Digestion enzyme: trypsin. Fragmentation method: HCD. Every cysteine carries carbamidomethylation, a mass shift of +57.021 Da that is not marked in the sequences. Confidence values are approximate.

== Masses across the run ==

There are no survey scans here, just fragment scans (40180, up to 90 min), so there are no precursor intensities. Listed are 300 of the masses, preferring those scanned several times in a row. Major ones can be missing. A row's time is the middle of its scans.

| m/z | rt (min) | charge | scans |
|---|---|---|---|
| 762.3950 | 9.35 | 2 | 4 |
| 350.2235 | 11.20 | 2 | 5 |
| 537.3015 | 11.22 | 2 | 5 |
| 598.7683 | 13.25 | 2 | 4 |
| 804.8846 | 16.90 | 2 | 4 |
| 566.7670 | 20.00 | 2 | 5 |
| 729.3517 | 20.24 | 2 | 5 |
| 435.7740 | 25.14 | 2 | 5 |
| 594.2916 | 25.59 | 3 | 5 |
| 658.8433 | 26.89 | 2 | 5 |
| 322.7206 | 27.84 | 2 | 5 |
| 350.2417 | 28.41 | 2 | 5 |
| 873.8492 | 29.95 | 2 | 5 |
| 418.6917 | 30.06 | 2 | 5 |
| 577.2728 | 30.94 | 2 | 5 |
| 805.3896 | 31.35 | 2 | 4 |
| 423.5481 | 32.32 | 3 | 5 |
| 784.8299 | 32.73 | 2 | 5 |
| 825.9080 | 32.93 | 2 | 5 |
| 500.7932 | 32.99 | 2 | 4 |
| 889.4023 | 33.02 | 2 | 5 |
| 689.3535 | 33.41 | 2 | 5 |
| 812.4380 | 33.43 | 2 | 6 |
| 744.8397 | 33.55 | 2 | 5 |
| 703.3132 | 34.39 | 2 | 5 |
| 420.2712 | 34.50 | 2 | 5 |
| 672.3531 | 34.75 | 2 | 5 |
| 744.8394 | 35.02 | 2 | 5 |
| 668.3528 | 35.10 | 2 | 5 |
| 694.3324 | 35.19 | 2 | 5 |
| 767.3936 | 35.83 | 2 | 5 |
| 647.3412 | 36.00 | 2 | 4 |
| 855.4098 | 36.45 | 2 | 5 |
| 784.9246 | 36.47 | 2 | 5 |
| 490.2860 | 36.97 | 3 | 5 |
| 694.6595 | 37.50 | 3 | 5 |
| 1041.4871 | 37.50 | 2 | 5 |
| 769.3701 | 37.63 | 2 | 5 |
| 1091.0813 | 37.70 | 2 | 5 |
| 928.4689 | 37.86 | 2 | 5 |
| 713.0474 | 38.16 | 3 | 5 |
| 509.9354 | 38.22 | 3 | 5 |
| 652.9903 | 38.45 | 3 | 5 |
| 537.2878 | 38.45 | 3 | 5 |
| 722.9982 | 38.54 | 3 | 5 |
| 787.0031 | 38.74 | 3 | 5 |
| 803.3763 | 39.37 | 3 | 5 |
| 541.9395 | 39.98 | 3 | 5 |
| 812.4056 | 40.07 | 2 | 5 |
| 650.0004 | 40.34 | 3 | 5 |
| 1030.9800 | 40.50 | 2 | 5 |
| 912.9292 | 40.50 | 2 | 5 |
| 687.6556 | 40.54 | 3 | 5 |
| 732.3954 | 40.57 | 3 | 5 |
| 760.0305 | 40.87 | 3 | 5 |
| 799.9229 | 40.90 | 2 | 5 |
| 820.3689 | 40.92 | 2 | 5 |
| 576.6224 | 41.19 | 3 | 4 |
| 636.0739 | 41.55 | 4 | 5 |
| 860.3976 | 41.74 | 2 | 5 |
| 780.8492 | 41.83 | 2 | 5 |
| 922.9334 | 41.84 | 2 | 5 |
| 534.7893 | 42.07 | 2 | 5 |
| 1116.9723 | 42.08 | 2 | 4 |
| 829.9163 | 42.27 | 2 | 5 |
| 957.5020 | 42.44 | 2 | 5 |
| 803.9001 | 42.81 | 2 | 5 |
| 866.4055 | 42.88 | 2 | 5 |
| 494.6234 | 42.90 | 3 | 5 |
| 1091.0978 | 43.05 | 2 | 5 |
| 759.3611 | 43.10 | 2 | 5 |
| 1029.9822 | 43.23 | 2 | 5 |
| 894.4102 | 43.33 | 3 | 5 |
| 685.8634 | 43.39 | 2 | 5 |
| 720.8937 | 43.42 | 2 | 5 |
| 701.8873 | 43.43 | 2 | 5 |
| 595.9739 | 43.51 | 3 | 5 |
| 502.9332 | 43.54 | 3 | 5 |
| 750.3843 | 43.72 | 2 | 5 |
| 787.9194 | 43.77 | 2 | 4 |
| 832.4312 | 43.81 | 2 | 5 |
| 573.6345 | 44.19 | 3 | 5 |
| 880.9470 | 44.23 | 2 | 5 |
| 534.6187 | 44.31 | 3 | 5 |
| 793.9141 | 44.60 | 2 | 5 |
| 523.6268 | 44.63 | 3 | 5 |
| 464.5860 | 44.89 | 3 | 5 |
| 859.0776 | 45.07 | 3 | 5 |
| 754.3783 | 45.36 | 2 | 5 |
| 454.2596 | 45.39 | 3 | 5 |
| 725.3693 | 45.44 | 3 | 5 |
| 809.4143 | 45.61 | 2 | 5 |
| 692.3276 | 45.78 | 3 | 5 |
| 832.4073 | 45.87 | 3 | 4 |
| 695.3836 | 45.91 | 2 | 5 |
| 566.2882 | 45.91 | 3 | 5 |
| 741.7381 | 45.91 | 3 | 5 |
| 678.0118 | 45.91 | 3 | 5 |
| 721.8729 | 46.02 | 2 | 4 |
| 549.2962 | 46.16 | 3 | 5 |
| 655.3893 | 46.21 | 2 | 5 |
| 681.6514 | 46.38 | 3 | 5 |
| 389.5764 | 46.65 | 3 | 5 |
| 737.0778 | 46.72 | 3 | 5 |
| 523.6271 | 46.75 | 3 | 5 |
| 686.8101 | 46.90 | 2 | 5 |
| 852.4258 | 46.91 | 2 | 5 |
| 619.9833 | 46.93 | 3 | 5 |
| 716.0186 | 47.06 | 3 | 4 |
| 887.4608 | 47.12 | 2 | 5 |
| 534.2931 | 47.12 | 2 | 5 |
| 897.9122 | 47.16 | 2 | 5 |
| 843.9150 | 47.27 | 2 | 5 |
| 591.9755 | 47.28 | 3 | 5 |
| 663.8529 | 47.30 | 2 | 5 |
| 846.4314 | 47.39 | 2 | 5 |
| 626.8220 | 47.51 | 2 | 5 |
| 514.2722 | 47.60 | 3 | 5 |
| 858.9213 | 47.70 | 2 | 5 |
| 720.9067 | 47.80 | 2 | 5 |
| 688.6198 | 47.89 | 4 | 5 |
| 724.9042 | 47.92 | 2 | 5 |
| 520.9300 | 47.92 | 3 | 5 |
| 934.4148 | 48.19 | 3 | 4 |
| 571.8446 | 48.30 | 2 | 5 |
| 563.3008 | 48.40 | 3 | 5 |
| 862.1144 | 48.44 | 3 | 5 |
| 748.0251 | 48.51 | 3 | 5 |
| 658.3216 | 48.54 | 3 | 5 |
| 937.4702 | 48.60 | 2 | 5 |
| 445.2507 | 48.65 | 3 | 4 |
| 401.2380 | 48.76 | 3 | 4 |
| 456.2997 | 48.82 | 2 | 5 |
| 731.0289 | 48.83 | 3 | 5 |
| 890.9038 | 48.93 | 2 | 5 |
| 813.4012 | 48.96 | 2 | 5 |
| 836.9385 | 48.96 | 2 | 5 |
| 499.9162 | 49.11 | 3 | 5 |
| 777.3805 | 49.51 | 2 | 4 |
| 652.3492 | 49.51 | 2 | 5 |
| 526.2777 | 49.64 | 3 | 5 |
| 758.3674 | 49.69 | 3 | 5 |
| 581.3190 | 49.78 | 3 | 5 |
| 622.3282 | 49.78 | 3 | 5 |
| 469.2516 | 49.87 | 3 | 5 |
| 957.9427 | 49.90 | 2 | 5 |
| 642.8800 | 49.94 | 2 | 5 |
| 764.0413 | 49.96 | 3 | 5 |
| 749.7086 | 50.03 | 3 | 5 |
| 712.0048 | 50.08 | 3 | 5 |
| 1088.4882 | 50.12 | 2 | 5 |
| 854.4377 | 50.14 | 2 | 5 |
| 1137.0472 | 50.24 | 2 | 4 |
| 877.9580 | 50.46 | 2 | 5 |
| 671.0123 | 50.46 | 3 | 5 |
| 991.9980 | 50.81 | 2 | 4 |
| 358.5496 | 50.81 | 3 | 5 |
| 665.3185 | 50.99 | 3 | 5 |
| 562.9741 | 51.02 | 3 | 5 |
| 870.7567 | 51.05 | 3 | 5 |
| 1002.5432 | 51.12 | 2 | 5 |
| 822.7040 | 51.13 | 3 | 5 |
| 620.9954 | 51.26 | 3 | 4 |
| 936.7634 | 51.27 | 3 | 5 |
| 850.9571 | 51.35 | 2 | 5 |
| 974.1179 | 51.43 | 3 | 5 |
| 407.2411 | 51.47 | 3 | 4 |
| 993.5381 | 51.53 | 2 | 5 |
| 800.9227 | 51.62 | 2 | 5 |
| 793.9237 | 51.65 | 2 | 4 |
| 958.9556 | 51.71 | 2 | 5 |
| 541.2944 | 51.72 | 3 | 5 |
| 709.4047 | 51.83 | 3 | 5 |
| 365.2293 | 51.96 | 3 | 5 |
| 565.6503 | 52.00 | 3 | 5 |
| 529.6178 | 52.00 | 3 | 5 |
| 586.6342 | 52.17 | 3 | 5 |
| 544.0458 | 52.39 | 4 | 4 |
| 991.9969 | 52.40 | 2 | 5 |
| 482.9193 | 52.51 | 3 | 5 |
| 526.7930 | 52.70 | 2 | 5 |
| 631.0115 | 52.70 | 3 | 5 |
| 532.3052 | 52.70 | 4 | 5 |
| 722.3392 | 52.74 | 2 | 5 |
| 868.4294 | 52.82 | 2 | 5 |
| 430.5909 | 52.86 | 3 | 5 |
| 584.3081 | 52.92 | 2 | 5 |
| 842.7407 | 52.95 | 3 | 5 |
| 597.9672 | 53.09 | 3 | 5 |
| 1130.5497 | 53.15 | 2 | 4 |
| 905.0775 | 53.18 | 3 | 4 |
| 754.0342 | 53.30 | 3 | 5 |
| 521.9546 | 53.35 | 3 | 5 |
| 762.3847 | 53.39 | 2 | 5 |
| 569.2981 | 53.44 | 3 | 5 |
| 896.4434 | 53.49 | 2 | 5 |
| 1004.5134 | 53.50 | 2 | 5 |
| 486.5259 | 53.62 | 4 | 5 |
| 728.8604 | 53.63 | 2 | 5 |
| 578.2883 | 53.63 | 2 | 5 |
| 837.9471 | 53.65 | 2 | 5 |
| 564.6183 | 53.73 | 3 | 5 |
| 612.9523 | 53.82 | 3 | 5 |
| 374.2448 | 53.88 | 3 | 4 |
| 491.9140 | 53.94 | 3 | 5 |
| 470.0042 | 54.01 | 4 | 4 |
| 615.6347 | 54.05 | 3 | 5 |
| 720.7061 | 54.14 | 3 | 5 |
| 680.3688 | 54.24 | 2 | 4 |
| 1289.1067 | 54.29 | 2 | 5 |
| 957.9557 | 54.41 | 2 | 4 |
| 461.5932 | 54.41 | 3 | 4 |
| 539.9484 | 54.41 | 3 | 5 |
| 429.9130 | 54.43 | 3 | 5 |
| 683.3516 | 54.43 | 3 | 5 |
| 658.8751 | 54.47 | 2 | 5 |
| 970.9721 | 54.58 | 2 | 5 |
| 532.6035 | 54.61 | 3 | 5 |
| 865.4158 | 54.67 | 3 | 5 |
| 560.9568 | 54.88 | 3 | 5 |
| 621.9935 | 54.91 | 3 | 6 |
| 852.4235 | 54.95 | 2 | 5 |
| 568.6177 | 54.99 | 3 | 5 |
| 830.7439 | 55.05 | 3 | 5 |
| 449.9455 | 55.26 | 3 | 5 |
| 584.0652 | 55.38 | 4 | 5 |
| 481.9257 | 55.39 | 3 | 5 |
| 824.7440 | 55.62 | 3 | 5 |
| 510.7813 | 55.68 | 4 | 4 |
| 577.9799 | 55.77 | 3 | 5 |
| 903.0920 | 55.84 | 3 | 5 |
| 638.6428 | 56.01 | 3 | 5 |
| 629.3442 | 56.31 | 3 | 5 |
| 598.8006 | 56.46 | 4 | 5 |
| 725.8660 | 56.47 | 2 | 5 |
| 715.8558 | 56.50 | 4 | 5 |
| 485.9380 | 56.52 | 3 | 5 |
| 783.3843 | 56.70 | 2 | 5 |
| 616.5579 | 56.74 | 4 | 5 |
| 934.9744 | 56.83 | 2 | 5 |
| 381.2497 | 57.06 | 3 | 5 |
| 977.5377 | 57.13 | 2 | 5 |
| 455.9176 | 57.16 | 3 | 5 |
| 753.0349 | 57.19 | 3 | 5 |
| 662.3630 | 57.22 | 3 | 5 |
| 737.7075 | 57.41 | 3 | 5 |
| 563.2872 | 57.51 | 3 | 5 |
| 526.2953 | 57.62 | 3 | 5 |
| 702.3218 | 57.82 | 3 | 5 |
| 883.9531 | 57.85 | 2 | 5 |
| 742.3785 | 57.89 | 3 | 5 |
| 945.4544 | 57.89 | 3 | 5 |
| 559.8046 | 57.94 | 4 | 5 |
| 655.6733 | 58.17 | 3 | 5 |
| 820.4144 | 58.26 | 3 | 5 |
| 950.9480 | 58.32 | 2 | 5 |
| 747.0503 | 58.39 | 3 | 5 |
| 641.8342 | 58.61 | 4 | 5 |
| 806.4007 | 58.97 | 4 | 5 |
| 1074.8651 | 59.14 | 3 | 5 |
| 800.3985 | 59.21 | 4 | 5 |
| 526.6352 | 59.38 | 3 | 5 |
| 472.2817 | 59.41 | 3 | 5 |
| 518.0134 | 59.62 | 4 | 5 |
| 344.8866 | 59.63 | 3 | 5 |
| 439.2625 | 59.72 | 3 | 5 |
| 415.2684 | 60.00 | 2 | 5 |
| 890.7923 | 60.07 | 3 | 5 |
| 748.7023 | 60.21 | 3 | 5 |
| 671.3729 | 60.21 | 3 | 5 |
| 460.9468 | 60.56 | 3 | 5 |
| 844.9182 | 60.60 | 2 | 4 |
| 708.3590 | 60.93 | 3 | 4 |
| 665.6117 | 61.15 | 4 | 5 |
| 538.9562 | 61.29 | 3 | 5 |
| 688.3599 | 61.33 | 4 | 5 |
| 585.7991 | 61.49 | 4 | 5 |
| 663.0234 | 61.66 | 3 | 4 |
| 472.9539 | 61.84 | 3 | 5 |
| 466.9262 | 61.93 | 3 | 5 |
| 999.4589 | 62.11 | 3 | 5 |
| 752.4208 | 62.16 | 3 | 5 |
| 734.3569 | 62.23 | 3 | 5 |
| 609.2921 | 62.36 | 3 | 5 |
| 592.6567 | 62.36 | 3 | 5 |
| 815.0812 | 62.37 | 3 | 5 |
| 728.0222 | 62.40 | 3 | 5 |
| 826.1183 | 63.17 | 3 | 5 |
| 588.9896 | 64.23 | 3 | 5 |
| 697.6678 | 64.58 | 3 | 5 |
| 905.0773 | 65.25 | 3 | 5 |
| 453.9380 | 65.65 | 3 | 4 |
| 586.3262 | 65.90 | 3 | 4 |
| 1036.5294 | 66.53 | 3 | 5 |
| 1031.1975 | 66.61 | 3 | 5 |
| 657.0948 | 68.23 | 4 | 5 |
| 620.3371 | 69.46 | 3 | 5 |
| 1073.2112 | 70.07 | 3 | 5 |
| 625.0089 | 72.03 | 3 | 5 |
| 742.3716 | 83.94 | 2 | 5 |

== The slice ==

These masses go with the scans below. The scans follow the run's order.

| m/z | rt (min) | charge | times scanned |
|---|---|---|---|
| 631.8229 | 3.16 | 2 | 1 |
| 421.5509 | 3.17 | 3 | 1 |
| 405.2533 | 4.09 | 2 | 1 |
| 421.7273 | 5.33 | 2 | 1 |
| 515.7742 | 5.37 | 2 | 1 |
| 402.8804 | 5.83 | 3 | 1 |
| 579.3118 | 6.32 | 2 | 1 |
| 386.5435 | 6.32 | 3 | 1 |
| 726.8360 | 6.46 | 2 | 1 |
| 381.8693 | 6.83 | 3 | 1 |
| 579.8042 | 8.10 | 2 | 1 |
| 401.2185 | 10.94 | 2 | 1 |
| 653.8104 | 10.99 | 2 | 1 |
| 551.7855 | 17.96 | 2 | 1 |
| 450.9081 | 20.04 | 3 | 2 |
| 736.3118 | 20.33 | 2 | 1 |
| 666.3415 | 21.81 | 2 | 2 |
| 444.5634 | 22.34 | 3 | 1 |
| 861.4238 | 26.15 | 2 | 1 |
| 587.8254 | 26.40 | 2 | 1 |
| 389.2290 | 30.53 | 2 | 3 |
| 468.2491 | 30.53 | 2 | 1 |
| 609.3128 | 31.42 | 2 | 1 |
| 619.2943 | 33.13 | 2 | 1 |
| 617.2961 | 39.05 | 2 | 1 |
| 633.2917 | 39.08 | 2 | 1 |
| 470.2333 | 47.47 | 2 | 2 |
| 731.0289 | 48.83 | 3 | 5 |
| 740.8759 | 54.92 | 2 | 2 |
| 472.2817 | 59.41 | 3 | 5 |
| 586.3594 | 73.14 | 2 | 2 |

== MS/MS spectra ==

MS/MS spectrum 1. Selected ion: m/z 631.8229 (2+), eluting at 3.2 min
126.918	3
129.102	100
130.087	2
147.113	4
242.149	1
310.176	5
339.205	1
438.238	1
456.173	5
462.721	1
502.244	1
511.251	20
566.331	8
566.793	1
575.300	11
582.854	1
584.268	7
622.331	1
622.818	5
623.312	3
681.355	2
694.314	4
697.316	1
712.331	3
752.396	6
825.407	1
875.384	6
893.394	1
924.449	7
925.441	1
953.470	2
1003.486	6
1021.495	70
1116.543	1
Proposed sequence: [+42.0106]-AKPGDADKQYK
Reliability: firm, 99%
Explained peaks: 147.113: y1 +K, 310.176: y2 +Y, 438.238: y3 +Q, 566.331: y4 +K, 681.355: y5 +D, 752.396: y6 +A, 924.449: y8 +GD, 462.721: y8++, 1021.495: y9 +P, 575.300: y10++ +K, 242.149: b2 +[+42.0106]-AK, 339.205: b3 +P, 511.251: b5 +GD, 697.316: b7 +AD, 825.407: b8 +K, 953.470: b9 +Q, 1116.543: b10 +Y, 129.102: y1-H2O, 130.087: y1-NH3, 1003.486: y9-H2O, 502.244: y9-H2O++, 566.793: y10-NH3++, 622.818: p-H2O++, 623.312: p-NH3++, 456.173: int. PGDAD, 584.268: int. PGDADK

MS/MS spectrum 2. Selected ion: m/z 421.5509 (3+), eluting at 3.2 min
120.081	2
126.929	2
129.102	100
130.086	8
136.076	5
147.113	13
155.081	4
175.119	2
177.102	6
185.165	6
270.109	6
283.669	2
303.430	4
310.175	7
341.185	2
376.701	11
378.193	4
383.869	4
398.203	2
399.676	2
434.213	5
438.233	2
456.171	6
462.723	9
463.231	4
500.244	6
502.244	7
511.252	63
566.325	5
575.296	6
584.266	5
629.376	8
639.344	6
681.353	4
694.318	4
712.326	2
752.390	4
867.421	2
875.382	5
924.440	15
Same neutral mass as scan 1, at another charge and at about the same time. Shared peaks include that scan's y2, y3, y4, y5, y6, y8, y8++ and y10++.
Proposed sequence: [+42.0106]-AKPGDADKQYK
Reliability: firm, 99%
Explained peaks: 147.113: y1 +K, 310.175: y2 +Y, 438.233: y3 +Q, 566.325: y4 +K, 283.669: y4++, 681.353: y5 +D, 341.185: y5++, 752.390: y6 +A, 376.701: y6++, 867.421: y7 +D, 434.213: y7++, 924.440: y8 +G, 462.723: y8++, 575.296: y10++ +KP, 383.869: y10+++, 511.252: b5, 129.102: y1-H2O, 130.086: y1-NH3, 502.244: y9-H2O++, 155.081: int. PG, 270.109: int. PGD, 398.203: int. KPGD, 456.171: int. PGDAD, 584.266: int. PGDADK, 136.076: imm Y

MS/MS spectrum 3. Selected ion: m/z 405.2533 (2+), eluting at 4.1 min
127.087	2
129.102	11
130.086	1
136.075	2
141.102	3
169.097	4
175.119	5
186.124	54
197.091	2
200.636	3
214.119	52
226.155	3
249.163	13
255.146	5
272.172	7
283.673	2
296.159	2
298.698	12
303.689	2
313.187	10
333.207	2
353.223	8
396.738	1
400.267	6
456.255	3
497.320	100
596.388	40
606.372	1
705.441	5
Proposed sequence: NVVPKPR
Reliability: firm, 99%
Explained peaks: 175.119: y1 +R, 272.172: y2 +P, 400.267: y3 +K, 497.320: y4 +P, 249.163: y4++, 596.388: y5 +V, 298.698: y5++, 214.119: b2 +NV, 313.187: b3 +V, 255.146: y2-NH3, 197.091: b2-NH3, 296.159: b3-NH3, 186.124: a2, 396.738: p-NH3++, 226.155: int. PK

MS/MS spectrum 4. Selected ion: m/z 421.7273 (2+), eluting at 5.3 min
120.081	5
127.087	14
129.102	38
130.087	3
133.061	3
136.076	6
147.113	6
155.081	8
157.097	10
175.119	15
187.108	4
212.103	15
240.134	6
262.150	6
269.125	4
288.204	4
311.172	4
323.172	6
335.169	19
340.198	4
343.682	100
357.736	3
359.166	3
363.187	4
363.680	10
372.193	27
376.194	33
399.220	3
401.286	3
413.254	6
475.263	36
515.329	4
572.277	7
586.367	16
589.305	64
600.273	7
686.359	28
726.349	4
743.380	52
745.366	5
Proposed sequence: VGPNVNSR
Reliability: firm, 99%
Explained peaks: 175.119: y1 +R, 262.150: y2 +S, 376.194: y3 +N, 475.263: y4 +V, 589.305: y5 +N, 686.359: y6 +P, 343.682: y6++, 743.380: y7 +G, 372.193: y7++, 157.097: b2 +VG, 359.166: y3-NH3, 572.277: y5-NH3, 335.169: y6-NH3++, 726.349: y7-NH3, 363.187: y7-H2O++, 363.680: y7-NH3++, 129.102: a2, 127.087: int. GP-CO, 155.081: int. GP, 212.103: int. PN, 269.125: int. GPN, 311.172: int. PNV

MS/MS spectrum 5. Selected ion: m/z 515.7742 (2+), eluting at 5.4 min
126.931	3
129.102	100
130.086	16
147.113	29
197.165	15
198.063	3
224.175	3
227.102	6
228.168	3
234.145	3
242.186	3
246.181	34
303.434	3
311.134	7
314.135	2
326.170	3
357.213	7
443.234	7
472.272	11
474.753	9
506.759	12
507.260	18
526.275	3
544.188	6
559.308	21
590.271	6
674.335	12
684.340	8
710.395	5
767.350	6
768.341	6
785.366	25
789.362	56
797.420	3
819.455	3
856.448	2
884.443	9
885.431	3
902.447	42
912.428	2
Proposed sequence: KIDDSPEVK
Reliability: firm, 99%
Explained peaks: 147.113: y1 +K, 246.181: y2 +V, 472.272: y4 +PE, 559.308: y5 +S, 674.335: y6 +D, 789.362: y7 +D, 902.447: y8 +I, 242.186: b2 +KI, 357.213: b3 +D, 785.366: b7, 884.443: b8 +V, 129.102: y1-H2O, 130.086: y1-NH3, 228.168: y2-H2O, 224.175: b2-H2O, 767.350: b7-H2O, 768.341: b7-NH3, 507.260: p-NH3++, 227.102: int. PE, 314.135: int. SPE, 326.170: int. PEV

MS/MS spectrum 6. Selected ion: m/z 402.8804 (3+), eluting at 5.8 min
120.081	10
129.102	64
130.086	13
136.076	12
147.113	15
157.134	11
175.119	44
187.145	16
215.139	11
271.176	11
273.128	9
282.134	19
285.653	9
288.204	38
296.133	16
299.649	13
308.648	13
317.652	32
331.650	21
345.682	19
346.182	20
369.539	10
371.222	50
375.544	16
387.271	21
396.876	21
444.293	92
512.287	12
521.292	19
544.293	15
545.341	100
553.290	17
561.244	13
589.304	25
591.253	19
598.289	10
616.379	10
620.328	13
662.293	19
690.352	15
Proposed sequence: TGRM[+15.9949]EATGVIR
Reliability: firm, 99%
Explained peaks: 175.119: y1 +R, 288.204: y2 +I, 387.271: y3 +V, 444.293: y4 +G, 545.341: y5 +T, 616.379: y6 +A, 553.290: y10++, 591.253: b5, 296.133: b5++, 662.293: b6 +A, 331.650: b6++, 271.176: y2-NH3, 521.292: y10-CH4SO++, 544.293: y10-H2O++, 396.876: p-H2O+++

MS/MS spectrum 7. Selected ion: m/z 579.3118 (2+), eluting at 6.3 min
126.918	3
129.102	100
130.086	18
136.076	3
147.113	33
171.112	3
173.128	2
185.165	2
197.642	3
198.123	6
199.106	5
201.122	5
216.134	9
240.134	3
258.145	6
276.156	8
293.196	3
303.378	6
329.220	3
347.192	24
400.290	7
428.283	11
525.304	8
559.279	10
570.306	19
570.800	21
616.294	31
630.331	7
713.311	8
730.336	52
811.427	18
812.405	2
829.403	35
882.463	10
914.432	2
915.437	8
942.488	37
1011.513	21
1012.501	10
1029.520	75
Proposed sequence: KSLVNGPDAEK
Reliability: firm, 99%
Explained peaks: 147.113: y1 +K, 276.156: y2 +E, 347.192: y3 +A, 559.279: y5 +PD, 616.294: y6 +G, 730.336: y7 +N, 829.403: y8 +V, 942.488: y9 +L, 1029.520: y10 +S, 216.134: b2 +KS, 329.220: b3 +L, 428.283: b4 +V, 811.427: b8, 882.463: b9 +A, 1011.513: b10 +E, 129.102: y1-H2O, 130.086: y1-NH3, 258.145: y2-H2O, 713.311: y7-NH3, 1012.501: y10-NH3, 198.123: b2-H2O, 199.106: b2-NH3, 525.304: b5-NH3, 400.290: a4, 570.306: p-H2O++, 570.800: p-NH3++, 173.128: int. SL-CO, 201.122: int. SL

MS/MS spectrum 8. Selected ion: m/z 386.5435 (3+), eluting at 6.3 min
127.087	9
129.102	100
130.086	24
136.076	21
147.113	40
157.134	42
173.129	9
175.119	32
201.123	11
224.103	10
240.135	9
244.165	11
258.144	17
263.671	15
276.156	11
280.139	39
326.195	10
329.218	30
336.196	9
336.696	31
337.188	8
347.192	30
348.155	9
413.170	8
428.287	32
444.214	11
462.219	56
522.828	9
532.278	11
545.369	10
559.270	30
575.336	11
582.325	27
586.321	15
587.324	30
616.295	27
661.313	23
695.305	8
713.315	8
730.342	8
Same neutral mass as scan 7, at another charge and at about the same time. Recurring here: scan 7's b3, b4, y1, y2, y3, y5, y6 and y7.
Proposed sequence: KSLVNGPDAEK
Reliability: firm, 99%
Explained peaks: 147.113: y1 +K, 276.156: y2 +E, 347.192: y3 +A, 462.219: y4 +D, 559.270: y5 +P, 280.139: y5++, 616.295: y6 +G, 730.342: y7 +N, 329.218: b3 +KSL, 428.287: b4 +V, 129.102: y1-H2O, 130.086: y1-NH3, 258.144: y2-H2O, 444.214: y4-H2O, 713.315: y7-NH3, 582.325: b6-NH3, 173.129: int. SL-CO, 201.123: int. SL, 413.170: int. PDAE

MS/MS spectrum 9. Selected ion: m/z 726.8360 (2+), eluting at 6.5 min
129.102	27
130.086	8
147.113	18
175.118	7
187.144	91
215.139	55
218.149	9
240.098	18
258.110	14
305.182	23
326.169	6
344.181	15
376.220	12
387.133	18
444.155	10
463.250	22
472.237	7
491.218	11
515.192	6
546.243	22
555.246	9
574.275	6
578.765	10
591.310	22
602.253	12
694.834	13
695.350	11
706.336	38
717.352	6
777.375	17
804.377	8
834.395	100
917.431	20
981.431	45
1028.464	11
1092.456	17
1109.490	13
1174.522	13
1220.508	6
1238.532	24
Proposed sequence: TLEQM[+15.9949]GADQSASAK
Reliability: firm, 99%
Explained peaks: 147.113: y1 +K, 218.149: y2 +A, 305.182: y3 +S, 376.220: y4 +A, 463.250: y5 +S, 591.310: y6 +Q, 706.336: y7 +D, 777.375: y8 +A, 834.395: y9 +G, 981.431: y10 +M[+15.9949], 491.218: y10++, 1109.490: y11 +Q, 555.246: y11++, 1238.532: y12 +E, 215.139: b2 +TL, 344.181: b3 +E, 472.237: b4 +Q, 129.102: y1-H2O, 130.086: y1-NH3, 917.431: y10-CH4SO, 1092.456: y11-NH3, 546.243: y11-H2O++, 326.169: b3-H2O, 602.253: b5-NH3, 187.144: a2, 694.834: p-CH4SO++, 240.098: int. EQ-H2O, 258.110: int. EQ

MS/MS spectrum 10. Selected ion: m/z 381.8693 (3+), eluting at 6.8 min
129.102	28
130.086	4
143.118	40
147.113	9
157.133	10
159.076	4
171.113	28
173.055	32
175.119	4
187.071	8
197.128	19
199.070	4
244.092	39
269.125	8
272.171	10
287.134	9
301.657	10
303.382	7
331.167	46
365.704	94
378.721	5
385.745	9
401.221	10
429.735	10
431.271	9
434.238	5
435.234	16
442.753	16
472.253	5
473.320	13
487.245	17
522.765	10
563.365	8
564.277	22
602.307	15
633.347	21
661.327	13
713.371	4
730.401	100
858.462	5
Proposed sequence: VADGAPCGLRK
Reliability: firm, 99%
Explained peaks: 147.113: y1 +K, 473.320: y4 +GLR, 633.347: y5 +C, 730.401: y6 +P, 365.704: y6++, 401.221: y7++ +A, 858.462: y8 +G, 429.735: y8++, 487.245: y9++ +D, 522.765: y10++ +A, 171.113: b2 +VA, 129.102: y1-H2O, 130.086: y1-NH3, 713.371: y6-NH3, 143.118: a2, 159.076: int. AD-CO, 173.055: int. DG, 187.071: int. AD, 244.092: int. ADG

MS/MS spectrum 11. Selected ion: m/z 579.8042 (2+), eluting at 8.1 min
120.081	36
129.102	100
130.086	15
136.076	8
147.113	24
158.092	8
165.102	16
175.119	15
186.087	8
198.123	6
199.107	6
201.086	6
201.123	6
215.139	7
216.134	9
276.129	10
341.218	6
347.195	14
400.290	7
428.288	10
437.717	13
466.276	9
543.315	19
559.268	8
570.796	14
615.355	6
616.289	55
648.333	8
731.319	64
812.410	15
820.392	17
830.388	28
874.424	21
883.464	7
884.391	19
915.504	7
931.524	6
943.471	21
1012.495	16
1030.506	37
Compared with scan 7, the neutral mass is about 0.98 Da heavier. Shared peaks include scan 7's b2, b4, y1, y3, y5 and y6. Moved by the same mass: scan 7's b8 to 812.410, b9 to 883.464, b10 to 1012.495, y7 to 731.319, y8 to 830.388.
Proposed sequence: KSLVN[+0.9840]GPDAEK
Reliability: firm, 99%
Explained peaks: 147.113: y1 +K, 347.195: y3 +AE, 559.268: y5 +PD, 616.289: y6 +G, 731.319: y7 +N[+0.9840], 830.388: y8 +V, 943.471: y9 +L, 1030.506: y10 +S, 216.134: b2 +KS, 428.288: b4 +LV, 543.315: b5 +N[+0.9840], 812.410: b8 +GPD, 883.464: b9 +A, 1012.495: b10 +E, 129.102: y1-H2O, 130.086: y1-NH3, 198.123: b2-H2O, 199.107: b2-NH3, 400.290: a4, 570.796: p-H2O++, 201.086: int. AE, 201.123: int. SL

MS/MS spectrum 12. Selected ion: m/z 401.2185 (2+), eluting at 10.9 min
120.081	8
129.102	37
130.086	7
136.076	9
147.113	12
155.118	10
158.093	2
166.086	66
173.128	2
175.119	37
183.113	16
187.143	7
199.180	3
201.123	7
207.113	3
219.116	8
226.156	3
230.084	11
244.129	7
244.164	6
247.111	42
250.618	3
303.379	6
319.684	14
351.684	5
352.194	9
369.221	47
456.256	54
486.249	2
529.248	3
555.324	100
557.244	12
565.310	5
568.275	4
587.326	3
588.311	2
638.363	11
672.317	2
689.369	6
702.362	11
Proposed sequence: VM[+15.9949]VSPPR
Reliability: firm, 99%
Explained peaks: 175.119: y1 +R, 369.221: y3 +PP, 456.256: y4 +S, 555.324: y5 +V, 702.362: y6 +M[+15.9949], 351.684: y6++, 247.111: b2 +VM[+15.9949], 158.093: y1-NH3, 352.194: y3-NH3, 638.363: y6-CH4SO, 319.684: y6-CH4SO++, 183.113: b2-CH4SO, 219.116: a2

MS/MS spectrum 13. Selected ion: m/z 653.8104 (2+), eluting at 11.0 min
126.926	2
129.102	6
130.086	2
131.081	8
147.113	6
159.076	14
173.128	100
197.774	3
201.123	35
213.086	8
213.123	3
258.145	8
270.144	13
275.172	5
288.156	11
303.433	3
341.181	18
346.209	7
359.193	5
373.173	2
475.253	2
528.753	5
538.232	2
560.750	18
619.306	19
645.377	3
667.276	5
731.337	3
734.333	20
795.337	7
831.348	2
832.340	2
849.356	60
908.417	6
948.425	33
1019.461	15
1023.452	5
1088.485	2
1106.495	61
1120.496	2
Proposed sequence: SISAVDDGSEAQK
Reliability: firm, 99%
Explained peaks: 147.113: y1 +K, 275.172: y2 +Q, 346.209: y3 +A, 475.253: y4 +E, 619.306: y6 +GS, 734.333: y7 +D, 849.356: y8 +D, 948.425: y9 +V, 1019.461: y10 +A, 1106.495: y11 +S, 201.123: b2 +SI, 288.156: b3 +S, 359.193: b4 +A, 129.102: y1-H2O, 130.086: y1-NH3, 258.145: y2-NH3, 831.348: y8-H2O, 832.340: y8-NH3, 1088.485: y11-H2O, 270.144: b3-H2O, 341.181: b4-H2O, 173.128: a2, 131.081: int. SA-CO, 159.076: int. SA, 373.173: int. SAVD

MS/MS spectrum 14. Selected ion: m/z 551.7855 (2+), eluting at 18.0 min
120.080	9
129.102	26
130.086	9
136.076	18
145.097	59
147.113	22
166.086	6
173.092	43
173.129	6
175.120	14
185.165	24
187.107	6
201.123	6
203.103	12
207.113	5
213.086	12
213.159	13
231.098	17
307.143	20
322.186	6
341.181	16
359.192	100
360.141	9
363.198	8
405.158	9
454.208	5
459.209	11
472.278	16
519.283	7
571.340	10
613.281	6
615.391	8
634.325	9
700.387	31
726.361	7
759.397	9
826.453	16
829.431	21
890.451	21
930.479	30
Proposed sequence: TATEEVIPDK
Reliability: firm, 99%
Explained peaks: 147.113: y1 +K, 359.192: y3 +PD, 472.278: y4 +I, 571.340: y5 +V, 700.387: y6 +E, 829.431: y7 +E, 930.479: y8 +T, 173.092: b2 +TA, 129.102: y1-H2O, 130.086: y1-NH3, 341.181: y3-H2O, 613.281: b6-H2O, 726.361: b7-H2O, 145.097: a2, 185.165: int. VI-CO, 203.103: int. TE-CO, 213.086: int. PD, 213.159: int. VI, 231.098: int. TE, 360.141: int. TEE, 459.209: int. TEEV

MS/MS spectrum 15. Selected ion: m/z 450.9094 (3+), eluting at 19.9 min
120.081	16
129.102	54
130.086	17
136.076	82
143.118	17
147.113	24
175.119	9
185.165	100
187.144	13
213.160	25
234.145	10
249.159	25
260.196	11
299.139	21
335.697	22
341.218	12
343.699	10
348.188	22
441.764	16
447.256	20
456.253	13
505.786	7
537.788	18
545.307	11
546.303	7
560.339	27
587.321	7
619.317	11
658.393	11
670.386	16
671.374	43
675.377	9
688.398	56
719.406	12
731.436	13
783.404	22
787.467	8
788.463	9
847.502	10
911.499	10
Proposed sequence: IYYKNM[+15.9949]VYLK
Reliability: firm, 99%
Explained peaks: 147.113: y1 +K, 260.196: y2 +L, 783.404: y6, 911.499: y7 +K, 456.253: y7++, 537.788: y8++ +Y, 619.317: y9++ +Y, 129.102: y1-H2O, 130.086: y1-NH3, 719.406: y6-CH4SO, 847.502: y7-CH4SO, 505.786: y8-CH4SO++, 587.321: y9-CH4SO++, 249.159: a2, 136.076: imm Y

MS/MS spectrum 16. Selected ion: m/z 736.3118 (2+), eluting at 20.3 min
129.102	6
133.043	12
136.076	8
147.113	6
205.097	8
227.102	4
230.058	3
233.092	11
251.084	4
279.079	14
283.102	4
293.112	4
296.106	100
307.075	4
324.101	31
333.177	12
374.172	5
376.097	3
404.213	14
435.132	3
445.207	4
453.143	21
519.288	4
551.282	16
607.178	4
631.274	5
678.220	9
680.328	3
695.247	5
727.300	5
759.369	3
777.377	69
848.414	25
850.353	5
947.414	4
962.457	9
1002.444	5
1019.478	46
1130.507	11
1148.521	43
Proposed sequence: CYEGNAPEFAGEK
Reliability: firm, 99%
Explained peaks: 147.113: y1 +K, 333.177: y3 +GE, 404.213: y4 +A, 551.282: y5 +F, 680.328: y6 +E, 777.377: y7 +P, 848.414: y8 +A, 962.457: y9 +N, 1019.478: y10 +G, 1148.521: y11 +E, 324.101: b2 +CY, 453.143: b3 +E, 695.247: b6 +GNA, 129.102: y1-H2O, 759.369: y7-H2O, 1002.444: y10-NH3, 1130.507: y11-H2O, 435.132: b3-H2O, 607.178: b5-NH3, 678.220: b6-NH3, 133.043: a1, 296.106: a2, 727.300: p-H2O++, 227.102: int. PE, 293.112: int. YE, 374.172: int. PEF, 445.207: int. APEF, 631.274: int. PEFAGE, 136.076: imm Y

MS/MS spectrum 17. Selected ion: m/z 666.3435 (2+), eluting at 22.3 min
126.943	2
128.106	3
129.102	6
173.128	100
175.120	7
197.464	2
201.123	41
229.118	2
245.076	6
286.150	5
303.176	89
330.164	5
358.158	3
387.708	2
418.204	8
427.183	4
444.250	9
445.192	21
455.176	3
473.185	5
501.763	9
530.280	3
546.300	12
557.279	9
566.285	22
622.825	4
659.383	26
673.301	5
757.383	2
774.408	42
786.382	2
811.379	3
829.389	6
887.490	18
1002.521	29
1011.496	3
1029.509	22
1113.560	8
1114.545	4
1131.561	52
Proposed sequence: SIEDIDLKDQR
Reliability: firm, 99%
Explained peaks: 175.120: y1 +R, 303.176: y2 +Q, 418.204: y3 +D, 546.300: y4 +K, 659.383: y5 +L, 774.408: y6 +D, 387.708: y6++, 887.490: y7 +I, 444.250: y7++, 1002.521: y8 +D, 501.763: y8++, 1131.561: y9 +E, 566.285: y9++, 622.825: y10++ +I, 201.123: b2 +SI, 330.164: b3 +E, 445.192: b4 +D, 673.301: b6 +ID, 786.382: b7 +L, 1029.509: b9 +KD, 286.150: y2-NH3, 757.383: y6-NH3, 1113.560: y9-H2O, 1114.545: y9-NH3, 557.279: y9-H2O++, 427.183: b4-H2O, 1011.496: b9-H2O, 173.128: a2, 229.118: int. DI, 245.076: int. ED, 358.158: int. IED, 473.185: int. EDID

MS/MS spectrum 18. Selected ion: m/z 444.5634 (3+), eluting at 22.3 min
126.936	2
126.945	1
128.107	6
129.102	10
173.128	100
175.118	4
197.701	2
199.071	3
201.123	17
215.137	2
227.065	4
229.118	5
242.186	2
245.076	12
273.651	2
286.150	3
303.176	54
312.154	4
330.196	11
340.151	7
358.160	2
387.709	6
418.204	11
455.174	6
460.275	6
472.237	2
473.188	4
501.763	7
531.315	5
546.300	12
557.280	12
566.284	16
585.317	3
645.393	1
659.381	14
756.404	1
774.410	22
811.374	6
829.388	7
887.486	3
The same neutral mass as scan 17, in a different charge state and at about the same time. Shared peaks include scan 17's y3, y4, y5, y6, y6++, y7, y8++ and y9++.
Proposed sequence: SIEDIDLKDQR
Reliability: firm, 99%
Explained peaks: 175.118: y1 +R, 303.176: y2 +Q, 418.204: y3 +D, 546.300: y4 +K, 273.651: y4++, 659.381: y5 +L, 330.196: y5++, 774.410: y6 +D, 387.709: y6++, 887.486: y7 +I, 501.763: y8++ +D, 566.284: y9++ +E, 201.123: b2 +SI, 286.150: y2-NH3, 756.404: y6-H2O, 557.280: y9-H2O++, 312.154: b3-H2O, 173.128: a2, 227.065: int. ED-H2O, 229.118: int. DI, 242.186: int. LK, 245.076: int. ED, 340.151: int. IED-H2O, 358.160: int. IED, 472.237: int. DLKD, 473.188: int. EDID

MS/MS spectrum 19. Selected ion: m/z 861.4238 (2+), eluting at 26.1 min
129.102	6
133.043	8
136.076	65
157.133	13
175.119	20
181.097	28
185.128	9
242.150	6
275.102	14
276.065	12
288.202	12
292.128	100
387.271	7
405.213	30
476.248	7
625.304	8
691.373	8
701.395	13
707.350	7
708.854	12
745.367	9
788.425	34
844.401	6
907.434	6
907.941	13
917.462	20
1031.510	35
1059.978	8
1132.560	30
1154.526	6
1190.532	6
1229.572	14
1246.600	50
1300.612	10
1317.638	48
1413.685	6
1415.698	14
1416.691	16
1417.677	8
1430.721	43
Proposed sequence: YQLANTNESGQEVIR
Reliability: firm, 99%
Explained peaks: 175.119: y1 +R, 288.202: y2 +I, 387.271: y3 +V, 701.395: y6 +GQE, 788.425: y7 +S, 917.462: y8 +E, 1031.510: y9 +N, 1132.560: y10 +T, 1246.600: y11 +N, 1317.638: y12 +A, 1430.721: y13 +L, 292.128: b2 +YQ, 405.213: b3 +L, 476.248: b4 +A, 1229.572: y11-NH3, 1300.612: y12-NH3, 1413.685: y13-NH3, 707.350: y13-NH3++, 275.102: b2-NH3, 157.133: int. LA-CO, 185.128: int. LA, 242.150: int. QL, 136.076: imm Y

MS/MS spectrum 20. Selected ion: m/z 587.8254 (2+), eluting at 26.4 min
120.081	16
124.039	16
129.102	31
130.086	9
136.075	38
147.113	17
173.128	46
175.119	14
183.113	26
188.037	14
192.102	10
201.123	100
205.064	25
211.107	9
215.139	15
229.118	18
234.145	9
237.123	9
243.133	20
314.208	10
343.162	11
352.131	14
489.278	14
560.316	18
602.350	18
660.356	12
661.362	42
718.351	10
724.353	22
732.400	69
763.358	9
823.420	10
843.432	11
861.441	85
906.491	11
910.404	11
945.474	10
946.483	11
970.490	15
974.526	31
Proposed sequence: SLIEATATNVR
Reliability: firm, 99%
Explained peaks: 175.119: y1 +R, 489.278: y4 +TNV, 560.316: y5 +A, 661.362: y6 +T, 732.400: y7 +A, 861.441: y8 +E, 974.526: y9 +I, 201.123: b2 +SL, 314.208: b3 +I, 843.432: y8-H2O, 183.113: b2-H2O, 173.128: a2, 215.139: int. IE-CO, 243.133: int. IE

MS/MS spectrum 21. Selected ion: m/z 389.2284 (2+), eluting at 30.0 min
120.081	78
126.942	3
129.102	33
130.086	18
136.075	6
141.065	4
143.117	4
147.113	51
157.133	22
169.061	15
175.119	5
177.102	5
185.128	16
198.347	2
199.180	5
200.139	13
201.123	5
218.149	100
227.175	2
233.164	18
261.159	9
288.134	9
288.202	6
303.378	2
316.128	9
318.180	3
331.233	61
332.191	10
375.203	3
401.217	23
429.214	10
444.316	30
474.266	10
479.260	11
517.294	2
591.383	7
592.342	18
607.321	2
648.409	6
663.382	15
Proposed sequence: EGFLIAK
Reliability: firm, 99%
Explained peaks: 147.113: y1 +K, 218.149: y2 +A, 331.233: y3 +I, 444.316: y4 +L, 591.383: y5 +F, 648.409: y6 +G, 129.102: y1-H2O, 130.086: y1-NH3, 200.139: y2-H2O, 201.123: y2-NH3, 169.061: b2-H2O, 316.128: b3-H2O, 429.214: b4-H2O, 157.133: int. IA-CO, 185.128: int. IA, 199.180: int. LI-CO, 227.175: int. LI, 233.164: int. FL-CO, 261.159: int. FL, 318.180: int. GFL, 120.081: imm F

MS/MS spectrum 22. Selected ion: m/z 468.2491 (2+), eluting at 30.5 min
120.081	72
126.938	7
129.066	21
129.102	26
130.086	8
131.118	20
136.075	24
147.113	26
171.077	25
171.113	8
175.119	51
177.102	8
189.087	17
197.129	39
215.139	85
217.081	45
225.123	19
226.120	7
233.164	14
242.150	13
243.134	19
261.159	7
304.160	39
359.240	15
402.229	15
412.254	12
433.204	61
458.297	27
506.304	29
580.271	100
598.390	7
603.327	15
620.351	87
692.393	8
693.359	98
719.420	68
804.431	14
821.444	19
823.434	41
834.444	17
Proposed sequence: TDVNFALR
Reliability: good, 95%
Explained peaks: 175.119: y1 +R, 359.240: y3 +AL, 506.304: y4 +F, 620.351: y5 +N, 719.420: y6 +V, 834.444: y7 +D, 217.081: b2 +TD, 603.327: y5-NH3, 189.087: a2, 120.081: imm F

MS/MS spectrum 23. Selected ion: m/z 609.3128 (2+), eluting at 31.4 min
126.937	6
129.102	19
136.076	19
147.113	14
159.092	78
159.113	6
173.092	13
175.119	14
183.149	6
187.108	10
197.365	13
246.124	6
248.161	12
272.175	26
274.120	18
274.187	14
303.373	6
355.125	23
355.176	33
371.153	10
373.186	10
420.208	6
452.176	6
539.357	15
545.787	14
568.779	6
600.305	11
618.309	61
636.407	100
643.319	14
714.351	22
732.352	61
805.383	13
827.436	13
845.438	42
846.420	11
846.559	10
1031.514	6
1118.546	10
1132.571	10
Proposed sequence: VSWINPTGDTK
Reliability: firm, 99%
Explained peaks: 147.113: y1 +K, 248.161: y2 +T, 420.208: y4 +GD, 618.309: y6 +PT, 732.352: y7 +N, 845.438: y8 +I, 1031.514: y9 +W, 1118.546: y10 +S, 187.108: b2 +VS, 373.186: b3 +W, 129.102: y1-H2O, 355.176: b3-H2O, 159.113: a2, 246.124: int. SW-CO, 274.120: int. SW, 371.153: int. PTGD, 159.092: imm W

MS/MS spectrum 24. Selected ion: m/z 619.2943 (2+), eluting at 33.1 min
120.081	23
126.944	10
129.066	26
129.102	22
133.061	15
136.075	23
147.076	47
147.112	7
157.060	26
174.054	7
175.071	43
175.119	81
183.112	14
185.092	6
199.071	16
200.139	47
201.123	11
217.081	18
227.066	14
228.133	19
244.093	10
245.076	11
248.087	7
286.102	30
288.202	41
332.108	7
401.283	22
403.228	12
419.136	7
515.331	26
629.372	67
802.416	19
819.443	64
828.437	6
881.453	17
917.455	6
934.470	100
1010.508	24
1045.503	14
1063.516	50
Proposed sequence: SSEDW[+3.9949]NNLLR
Reliability: good, 90%
Explained peaks: 175.119: y1 +R, 288.202: y2 +L, 401.283: y3 +L, 515.331: y4 +N, 629.372: y5 +N, 819.443: y6 +W[+3.9949], 934.470: y7 +D, 1063.516: y8 +E, 175.071: b2 +SS, 419.136: b4 +ED, 802.416: y6-NH3, 917.455: y7-NH3, 1045.503: y8-H2O, 157.060: b2-H2O, 286.102: b3-H2O, 147.076: a2, 199.071: int. SE-H2O, 200.139: int. NL-CO, 217.081: int. SE, 227.066: int. ED-H2O, 228.133: int. NL, 245.076: int. ED, 332.108: int. SED

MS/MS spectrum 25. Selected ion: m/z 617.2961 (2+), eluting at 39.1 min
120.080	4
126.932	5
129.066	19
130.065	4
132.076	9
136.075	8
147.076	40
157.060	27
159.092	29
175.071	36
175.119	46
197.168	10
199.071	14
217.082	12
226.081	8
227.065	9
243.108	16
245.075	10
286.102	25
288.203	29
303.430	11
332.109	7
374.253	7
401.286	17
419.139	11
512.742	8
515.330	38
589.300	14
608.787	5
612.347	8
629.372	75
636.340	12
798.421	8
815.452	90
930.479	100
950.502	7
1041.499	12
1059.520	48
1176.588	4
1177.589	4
Against scan 24, the neutral mass is about 4.00 Da lighter. Recurring here: scan 24's b2, b4, y1, y2, y3, y4 and y5. Shifted by that mass: that scan's y6 to 815.452, y7 to 930.479, y8 to 1059.520.
Proposed sequence: SSEDWNNLLR
Reliability: firm, 99%
Explained peaks: 175.119: y1 +R, 288.203: y2 +L, 401.286: y3 +L, 515.330: y4 +N, 629.372: y5 +N, 815.452: y6 +W, 930.479: y7 +D, 1059.520: y8 +E, 175.071: b2 +SS, 419.139: b4 +ED, 612.347: y5-NH3, 798.421: y6-NH3, 157.060: b2-H2O, 286.102: b3-H2O, 147.076: a2, 608.787: p-NH3++, 199.071: int. SE-H2O, 217.082: int. SE, 227.065: int. ED-H2O, 245.075: int. ED, 332.109: int. SED, 159.092: imm W

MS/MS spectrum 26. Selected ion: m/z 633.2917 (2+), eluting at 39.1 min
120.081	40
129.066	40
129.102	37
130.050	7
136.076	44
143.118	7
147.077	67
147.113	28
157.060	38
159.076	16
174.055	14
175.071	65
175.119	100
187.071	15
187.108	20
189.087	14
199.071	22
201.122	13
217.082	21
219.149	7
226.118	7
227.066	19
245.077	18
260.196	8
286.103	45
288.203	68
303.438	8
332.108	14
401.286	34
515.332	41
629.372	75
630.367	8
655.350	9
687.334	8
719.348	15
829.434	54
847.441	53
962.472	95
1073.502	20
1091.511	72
Compared with scan 25, this peptide measures about 31.99 Da heavier. The peaks in common include that scan's b2, y1, y2, y3, y4 and y5. Shifted by that mass: that scan's y6 to 847.441, y7 to 962.472, y8 to 1091.511.
Proposed sequence: SSEDW[+31.9898]NNLLR
Reliability: good, 90%
Explained peaks: 175.119: y1 +R, 288.203: y2 +L, 401.286: y3 +L, 515.332: y4 +N, 629.372: y5 +N, 847.441: y6 +W[+31.9898], 962.472: y7 +D, 1091.511: y8 +E, 175.071: b2 +SS, 1073.502: y8-H2O, 157.060: b2-H2O, 286.103: b3-H2O, 147.077: a2, 189.087: int. SE-CO, 199.071: int. SE-H2O, 217.082: int. SE, 227.066: int. ED-H2O, 245.077: int. ED, 332.108: int. SED

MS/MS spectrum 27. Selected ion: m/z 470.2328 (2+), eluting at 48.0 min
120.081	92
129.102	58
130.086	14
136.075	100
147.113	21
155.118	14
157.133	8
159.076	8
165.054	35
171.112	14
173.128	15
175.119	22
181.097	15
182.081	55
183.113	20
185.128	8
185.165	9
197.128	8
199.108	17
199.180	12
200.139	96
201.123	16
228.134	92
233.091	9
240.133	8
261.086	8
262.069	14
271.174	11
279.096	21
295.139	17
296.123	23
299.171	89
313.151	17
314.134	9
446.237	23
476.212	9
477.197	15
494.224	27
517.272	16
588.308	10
Proposed sequence: NLAFPTNY
Reliability: tentative, 50%
Next best: NIAFPTNY, tentative, 50%
The sequence fits with Ile and with Leu.
Explained peaks (best match): 182.081: y1 +Y, 296.123: y2 +N, 494.224: y4 +PT, 228.134: b2 +NL, 299.171: b3 +A, 446.237: b4 +F, 279.096: y2-NH3, 476.212: y4-H2O, 477.197: y4-NH3, 200.139: a2, 271.174: a3, 157.133: int. LA-CO, 171.112: int. PT-CO, 181.097: int. PT-H2O, 185.128: int. LA, 199.108: int. PT, 295.139: int. PTN-H2O, 313.151: int. PTN, 120.081: imm F, 136.075: imm Y

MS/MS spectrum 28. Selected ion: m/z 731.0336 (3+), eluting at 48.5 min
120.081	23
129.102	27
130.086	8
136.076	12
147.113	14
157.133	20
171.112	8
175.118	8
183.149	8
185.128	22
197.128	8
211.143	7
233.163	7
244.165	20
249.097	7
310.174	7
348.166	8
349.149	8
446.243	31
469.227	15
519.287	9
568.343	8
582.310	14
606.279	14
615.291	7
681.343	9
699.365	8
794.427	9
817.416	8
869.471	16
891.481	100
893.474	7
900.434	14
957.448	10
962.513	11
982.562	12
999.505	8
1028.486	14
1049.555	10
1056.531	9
Proposed sequence: LAEDKDEVGANSAPLEEIYK
Reliability: firm, 99%
Explained peaks: 147.113: y1 +K, 310.174: y2 +Y, 681.343: y5 +EEI, 794.427: y6 +L, 891.481: y7 +P, 446.243: y7++, 962.513: y8 +A, 1049.555: y9 +S, 185.128: b2 +LA, 900.434: b8, 957.448: b9 +G, 1028.486: b10 +A, 615.291: b12++ +NS, 129.102: y1-H2O, 130.086: y1-NH3, 606.279: b12-H2O++, 157.133: a2, 183.149: int. PL-CO, 211.143: int. PL, 469.227: int. PLEE, 582.310: int. PLEEI, 136.076: imm Y

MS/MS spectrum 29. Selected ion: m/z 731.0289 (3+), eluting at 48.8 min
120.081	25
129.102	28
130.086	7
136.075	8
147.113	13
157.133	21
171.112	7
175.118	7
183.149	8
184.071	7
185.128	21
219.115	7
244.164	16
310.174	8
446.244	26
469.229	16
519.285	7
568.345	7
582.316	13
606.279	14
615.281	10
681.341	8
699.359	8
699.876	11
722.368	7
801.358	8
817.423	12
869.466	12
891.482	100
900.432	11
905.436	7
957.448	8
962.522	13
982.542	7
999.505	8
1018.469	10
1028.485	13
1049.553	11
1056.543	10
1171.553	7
Same precursor as scan 28 and at about the same time. Shared peaks include that scan's b12++, y1, y2, y5, y7, y7++, y8 and y9.
Proposed sequence: LAEDKDEVGANSAPLEEIYK
Reliability: firm, 99%
Explained peaks: 147.113: y1 +K, 310.174: y2 +Y, 681.341: y5 +EEI, 891.482: y7 +PL, 446.244: y7++, 962.522: y8 +A, 1049.553: y9 +S, 185.128: b2 +LA, 801.358: b7, 900.432: b8 +V, 957.448: b9 +G, 1028.485: b10 +A, 615.281: b12++ +NS, 129.102: y1-H2O, 130.086: y1-NH3, 606.279: b12-H2O++, 157.133: a2, 469.229: int. PLEE, 582.316: int. PLEEI, 136.075: imm Y

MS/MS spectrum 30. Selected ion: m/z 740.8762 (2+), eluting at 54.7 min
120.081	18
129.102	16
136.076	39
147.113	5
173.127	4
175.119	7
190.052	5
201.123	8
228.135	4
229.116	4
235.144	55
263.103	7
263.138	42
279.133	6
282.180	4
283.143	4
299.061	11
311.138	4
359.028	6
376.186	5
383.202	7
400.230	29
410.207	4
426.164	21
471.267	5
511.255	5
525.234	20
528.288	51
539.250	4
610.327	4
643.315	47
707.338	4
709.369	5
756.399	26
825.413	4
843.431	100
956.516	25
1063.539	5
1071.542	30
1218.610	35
Proposed sequence: VYFDISIDGAPAGR
Reliability: firm, 99%
Explained peaks: 175.119: y1 +R, 400.230: y4 +PAG, 471.267: y5 +A, 528.288: y6 +G, 643.315: y7 +D, 756.399: y8 +I, 843.431: y9 +S, 956.516: y10 +I, 1071.542: y11 +D, 1218.610: y12 +F, 263.138: b2 +VY, 410.207: b3 +F, 525.234: b4 +D, 383.202: y4-NH3, 825.413: y9-H2O, 707.338: b6-H2O, 235.144: a2, 173.127: int. IS-CO, 201.123: int. IS, 229.116: int. DI, 263.103: int. FD, 283.143: int. YF-CO, 311.138: int. YF, 376.186: int. FDI, 426.164: int. YFD, 539.250: int. YFDI, 120.081: imm F, 136.076: imm Y

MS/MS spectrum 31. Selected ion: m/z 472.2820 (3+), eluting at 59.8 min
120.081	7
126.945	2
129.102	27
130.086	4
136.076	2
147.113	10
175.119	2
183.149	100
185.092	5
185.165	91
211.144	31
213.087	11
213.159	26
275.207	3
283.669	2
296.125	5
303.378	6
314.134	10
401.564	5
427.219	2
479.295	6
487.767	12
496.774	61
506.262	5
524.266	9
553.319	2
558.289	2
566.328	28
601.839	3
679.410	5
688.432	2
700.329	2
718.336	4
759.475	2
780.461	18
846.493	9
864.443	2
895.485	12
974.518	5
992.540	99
Proposed sequence: LVPLPDTISGFKK
Reliability: firm, 99%
Explained peaks: 147.113: y1 +K, 275.207: y2 +K, 479.295: y4 +GF, 566.328: y5 +S, 283.669: y5++, 679.410: y6 +I, 780.461: y7 +T, 895.485: y8 +D, 992.540: y9 +P, 496.774: y9++, 553.319: y10++ +L, 601.839: y11++ +P, 401.564: y11+++, 213.159: b2 +LV, 129.102: y1-H2O, 130.086: y1-NH3, 974.518: y9-H2O, 487.767: y9-H2O++, 185.165: a2, 183.149: int. PL-CO, 185.092: int. PD-CO, 211.144: int. PL, 213.087: int. PD, 296.125: int. PDT-H2O, 314.134: int. PDT, 427.219: int. LPDT, 120.081: imm F

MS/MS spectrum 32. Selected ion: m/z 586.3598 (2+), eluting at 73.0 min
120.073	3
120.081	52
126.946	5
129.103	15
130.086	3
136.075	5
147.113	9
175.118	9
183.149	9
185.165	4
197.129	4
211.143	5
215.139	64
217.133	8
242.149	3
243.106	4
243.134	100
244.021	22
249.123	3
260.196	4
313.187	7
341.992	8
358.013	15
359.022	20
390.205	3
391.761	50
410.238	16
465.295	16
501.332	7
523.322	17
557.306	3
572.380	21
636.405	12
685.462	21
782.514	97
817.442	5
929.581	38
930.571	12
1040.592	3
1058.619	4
Proposed sequence: LEFPLAQLLK
Reliability: firm, 99%
Explained peaks: 147.113: y1 +K, 260.196: y2 +L, 572.380: y5 +AQL, 685.462: y6 +L, 782.514: y7 +P, 391.761: y7++, 929.581: y8 +F, 465.295: y8++, 1058.619: y9 +E, 243.134: b2 +LE, 390.205: b3 +F, 129.103: y1-H2O, 130.086: y1-NH3, 215.139: a2, 183.149: int. PL-CO, 211.143: int. PL, 242.149: int. QL, 313.187: int. LAQ, 410.238: int. PLAQ, 523.322: int. PLAQL, 636.405: int. PLAQLL, 120.081: imm F

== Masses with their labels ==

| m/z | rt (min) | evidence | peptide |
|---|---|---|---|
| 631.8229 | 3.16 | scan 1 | [+42.0106]-AKPGDADKQYK |
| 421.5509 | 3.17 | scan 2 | [+42.0106]-AKPGDADKQYK |
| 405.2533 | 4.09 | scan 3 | NVVPKPR |
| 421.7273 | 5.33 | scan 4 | VGPNVNSR |
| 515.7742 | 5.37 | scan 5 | KIDDSPEVK |
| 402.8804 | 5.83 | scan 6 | TGRM[+15.9949]EATGVIR |
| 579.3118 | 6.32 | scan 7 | KSLVNGPDAEK |
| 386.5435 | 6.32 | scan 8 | KSLVNGPDAEK |
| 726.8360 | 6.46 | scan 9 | TLEQM[+15.9949]GADQSASAK |
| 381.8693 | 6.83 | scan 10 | VADGAPCGLRK |
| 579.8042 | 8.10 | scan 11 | KSLVN[+0.9840]GPDAEK |
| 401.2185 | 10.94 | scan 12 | VM[+15.9949]VSPPR |
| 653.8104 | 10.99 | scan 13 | SISAVDDGSEAQK |
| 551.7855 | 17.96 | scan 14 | TATEEVIPDK |
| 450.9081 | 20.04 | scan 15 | IYYKNM[+15.9949]VYLK |
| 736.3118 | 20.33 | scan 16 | CYEGNAPEFAGEK |
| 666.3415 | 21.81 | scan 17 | SIEDIDLKDQR |
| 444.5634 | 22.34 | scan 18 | SIEDIDLKDQR |
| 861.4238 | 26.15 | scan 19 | YQLANTNESGQEVIR |
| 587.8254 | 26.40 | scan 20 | SLIEATATNVR |
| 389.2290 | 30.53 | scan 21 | EGFLIAK |
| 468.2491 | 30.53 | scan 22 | TDVNFALR |
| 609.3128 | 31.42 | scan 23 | VSWINPTGDTK |
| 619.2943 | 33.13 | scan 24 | SSEDW[+3.9949]NNLLR |
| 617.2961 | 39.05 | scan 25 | SSEDWNNLLR |
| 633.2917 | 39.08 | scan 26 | SSEDW[+31.9898]NNLLR |
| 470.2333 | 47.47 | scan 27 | NLAFPTNY (I or L uncertain) |
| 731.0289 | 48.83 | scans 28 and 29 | LAEDKDEVGANSAPLEEIYK |
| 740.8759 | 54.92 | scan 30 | VYFDISIDGAPAGR |
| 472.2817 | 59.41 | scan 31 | LVPLPDTISGFKK |
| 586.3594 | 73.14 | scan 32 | LEFPLAQLLK |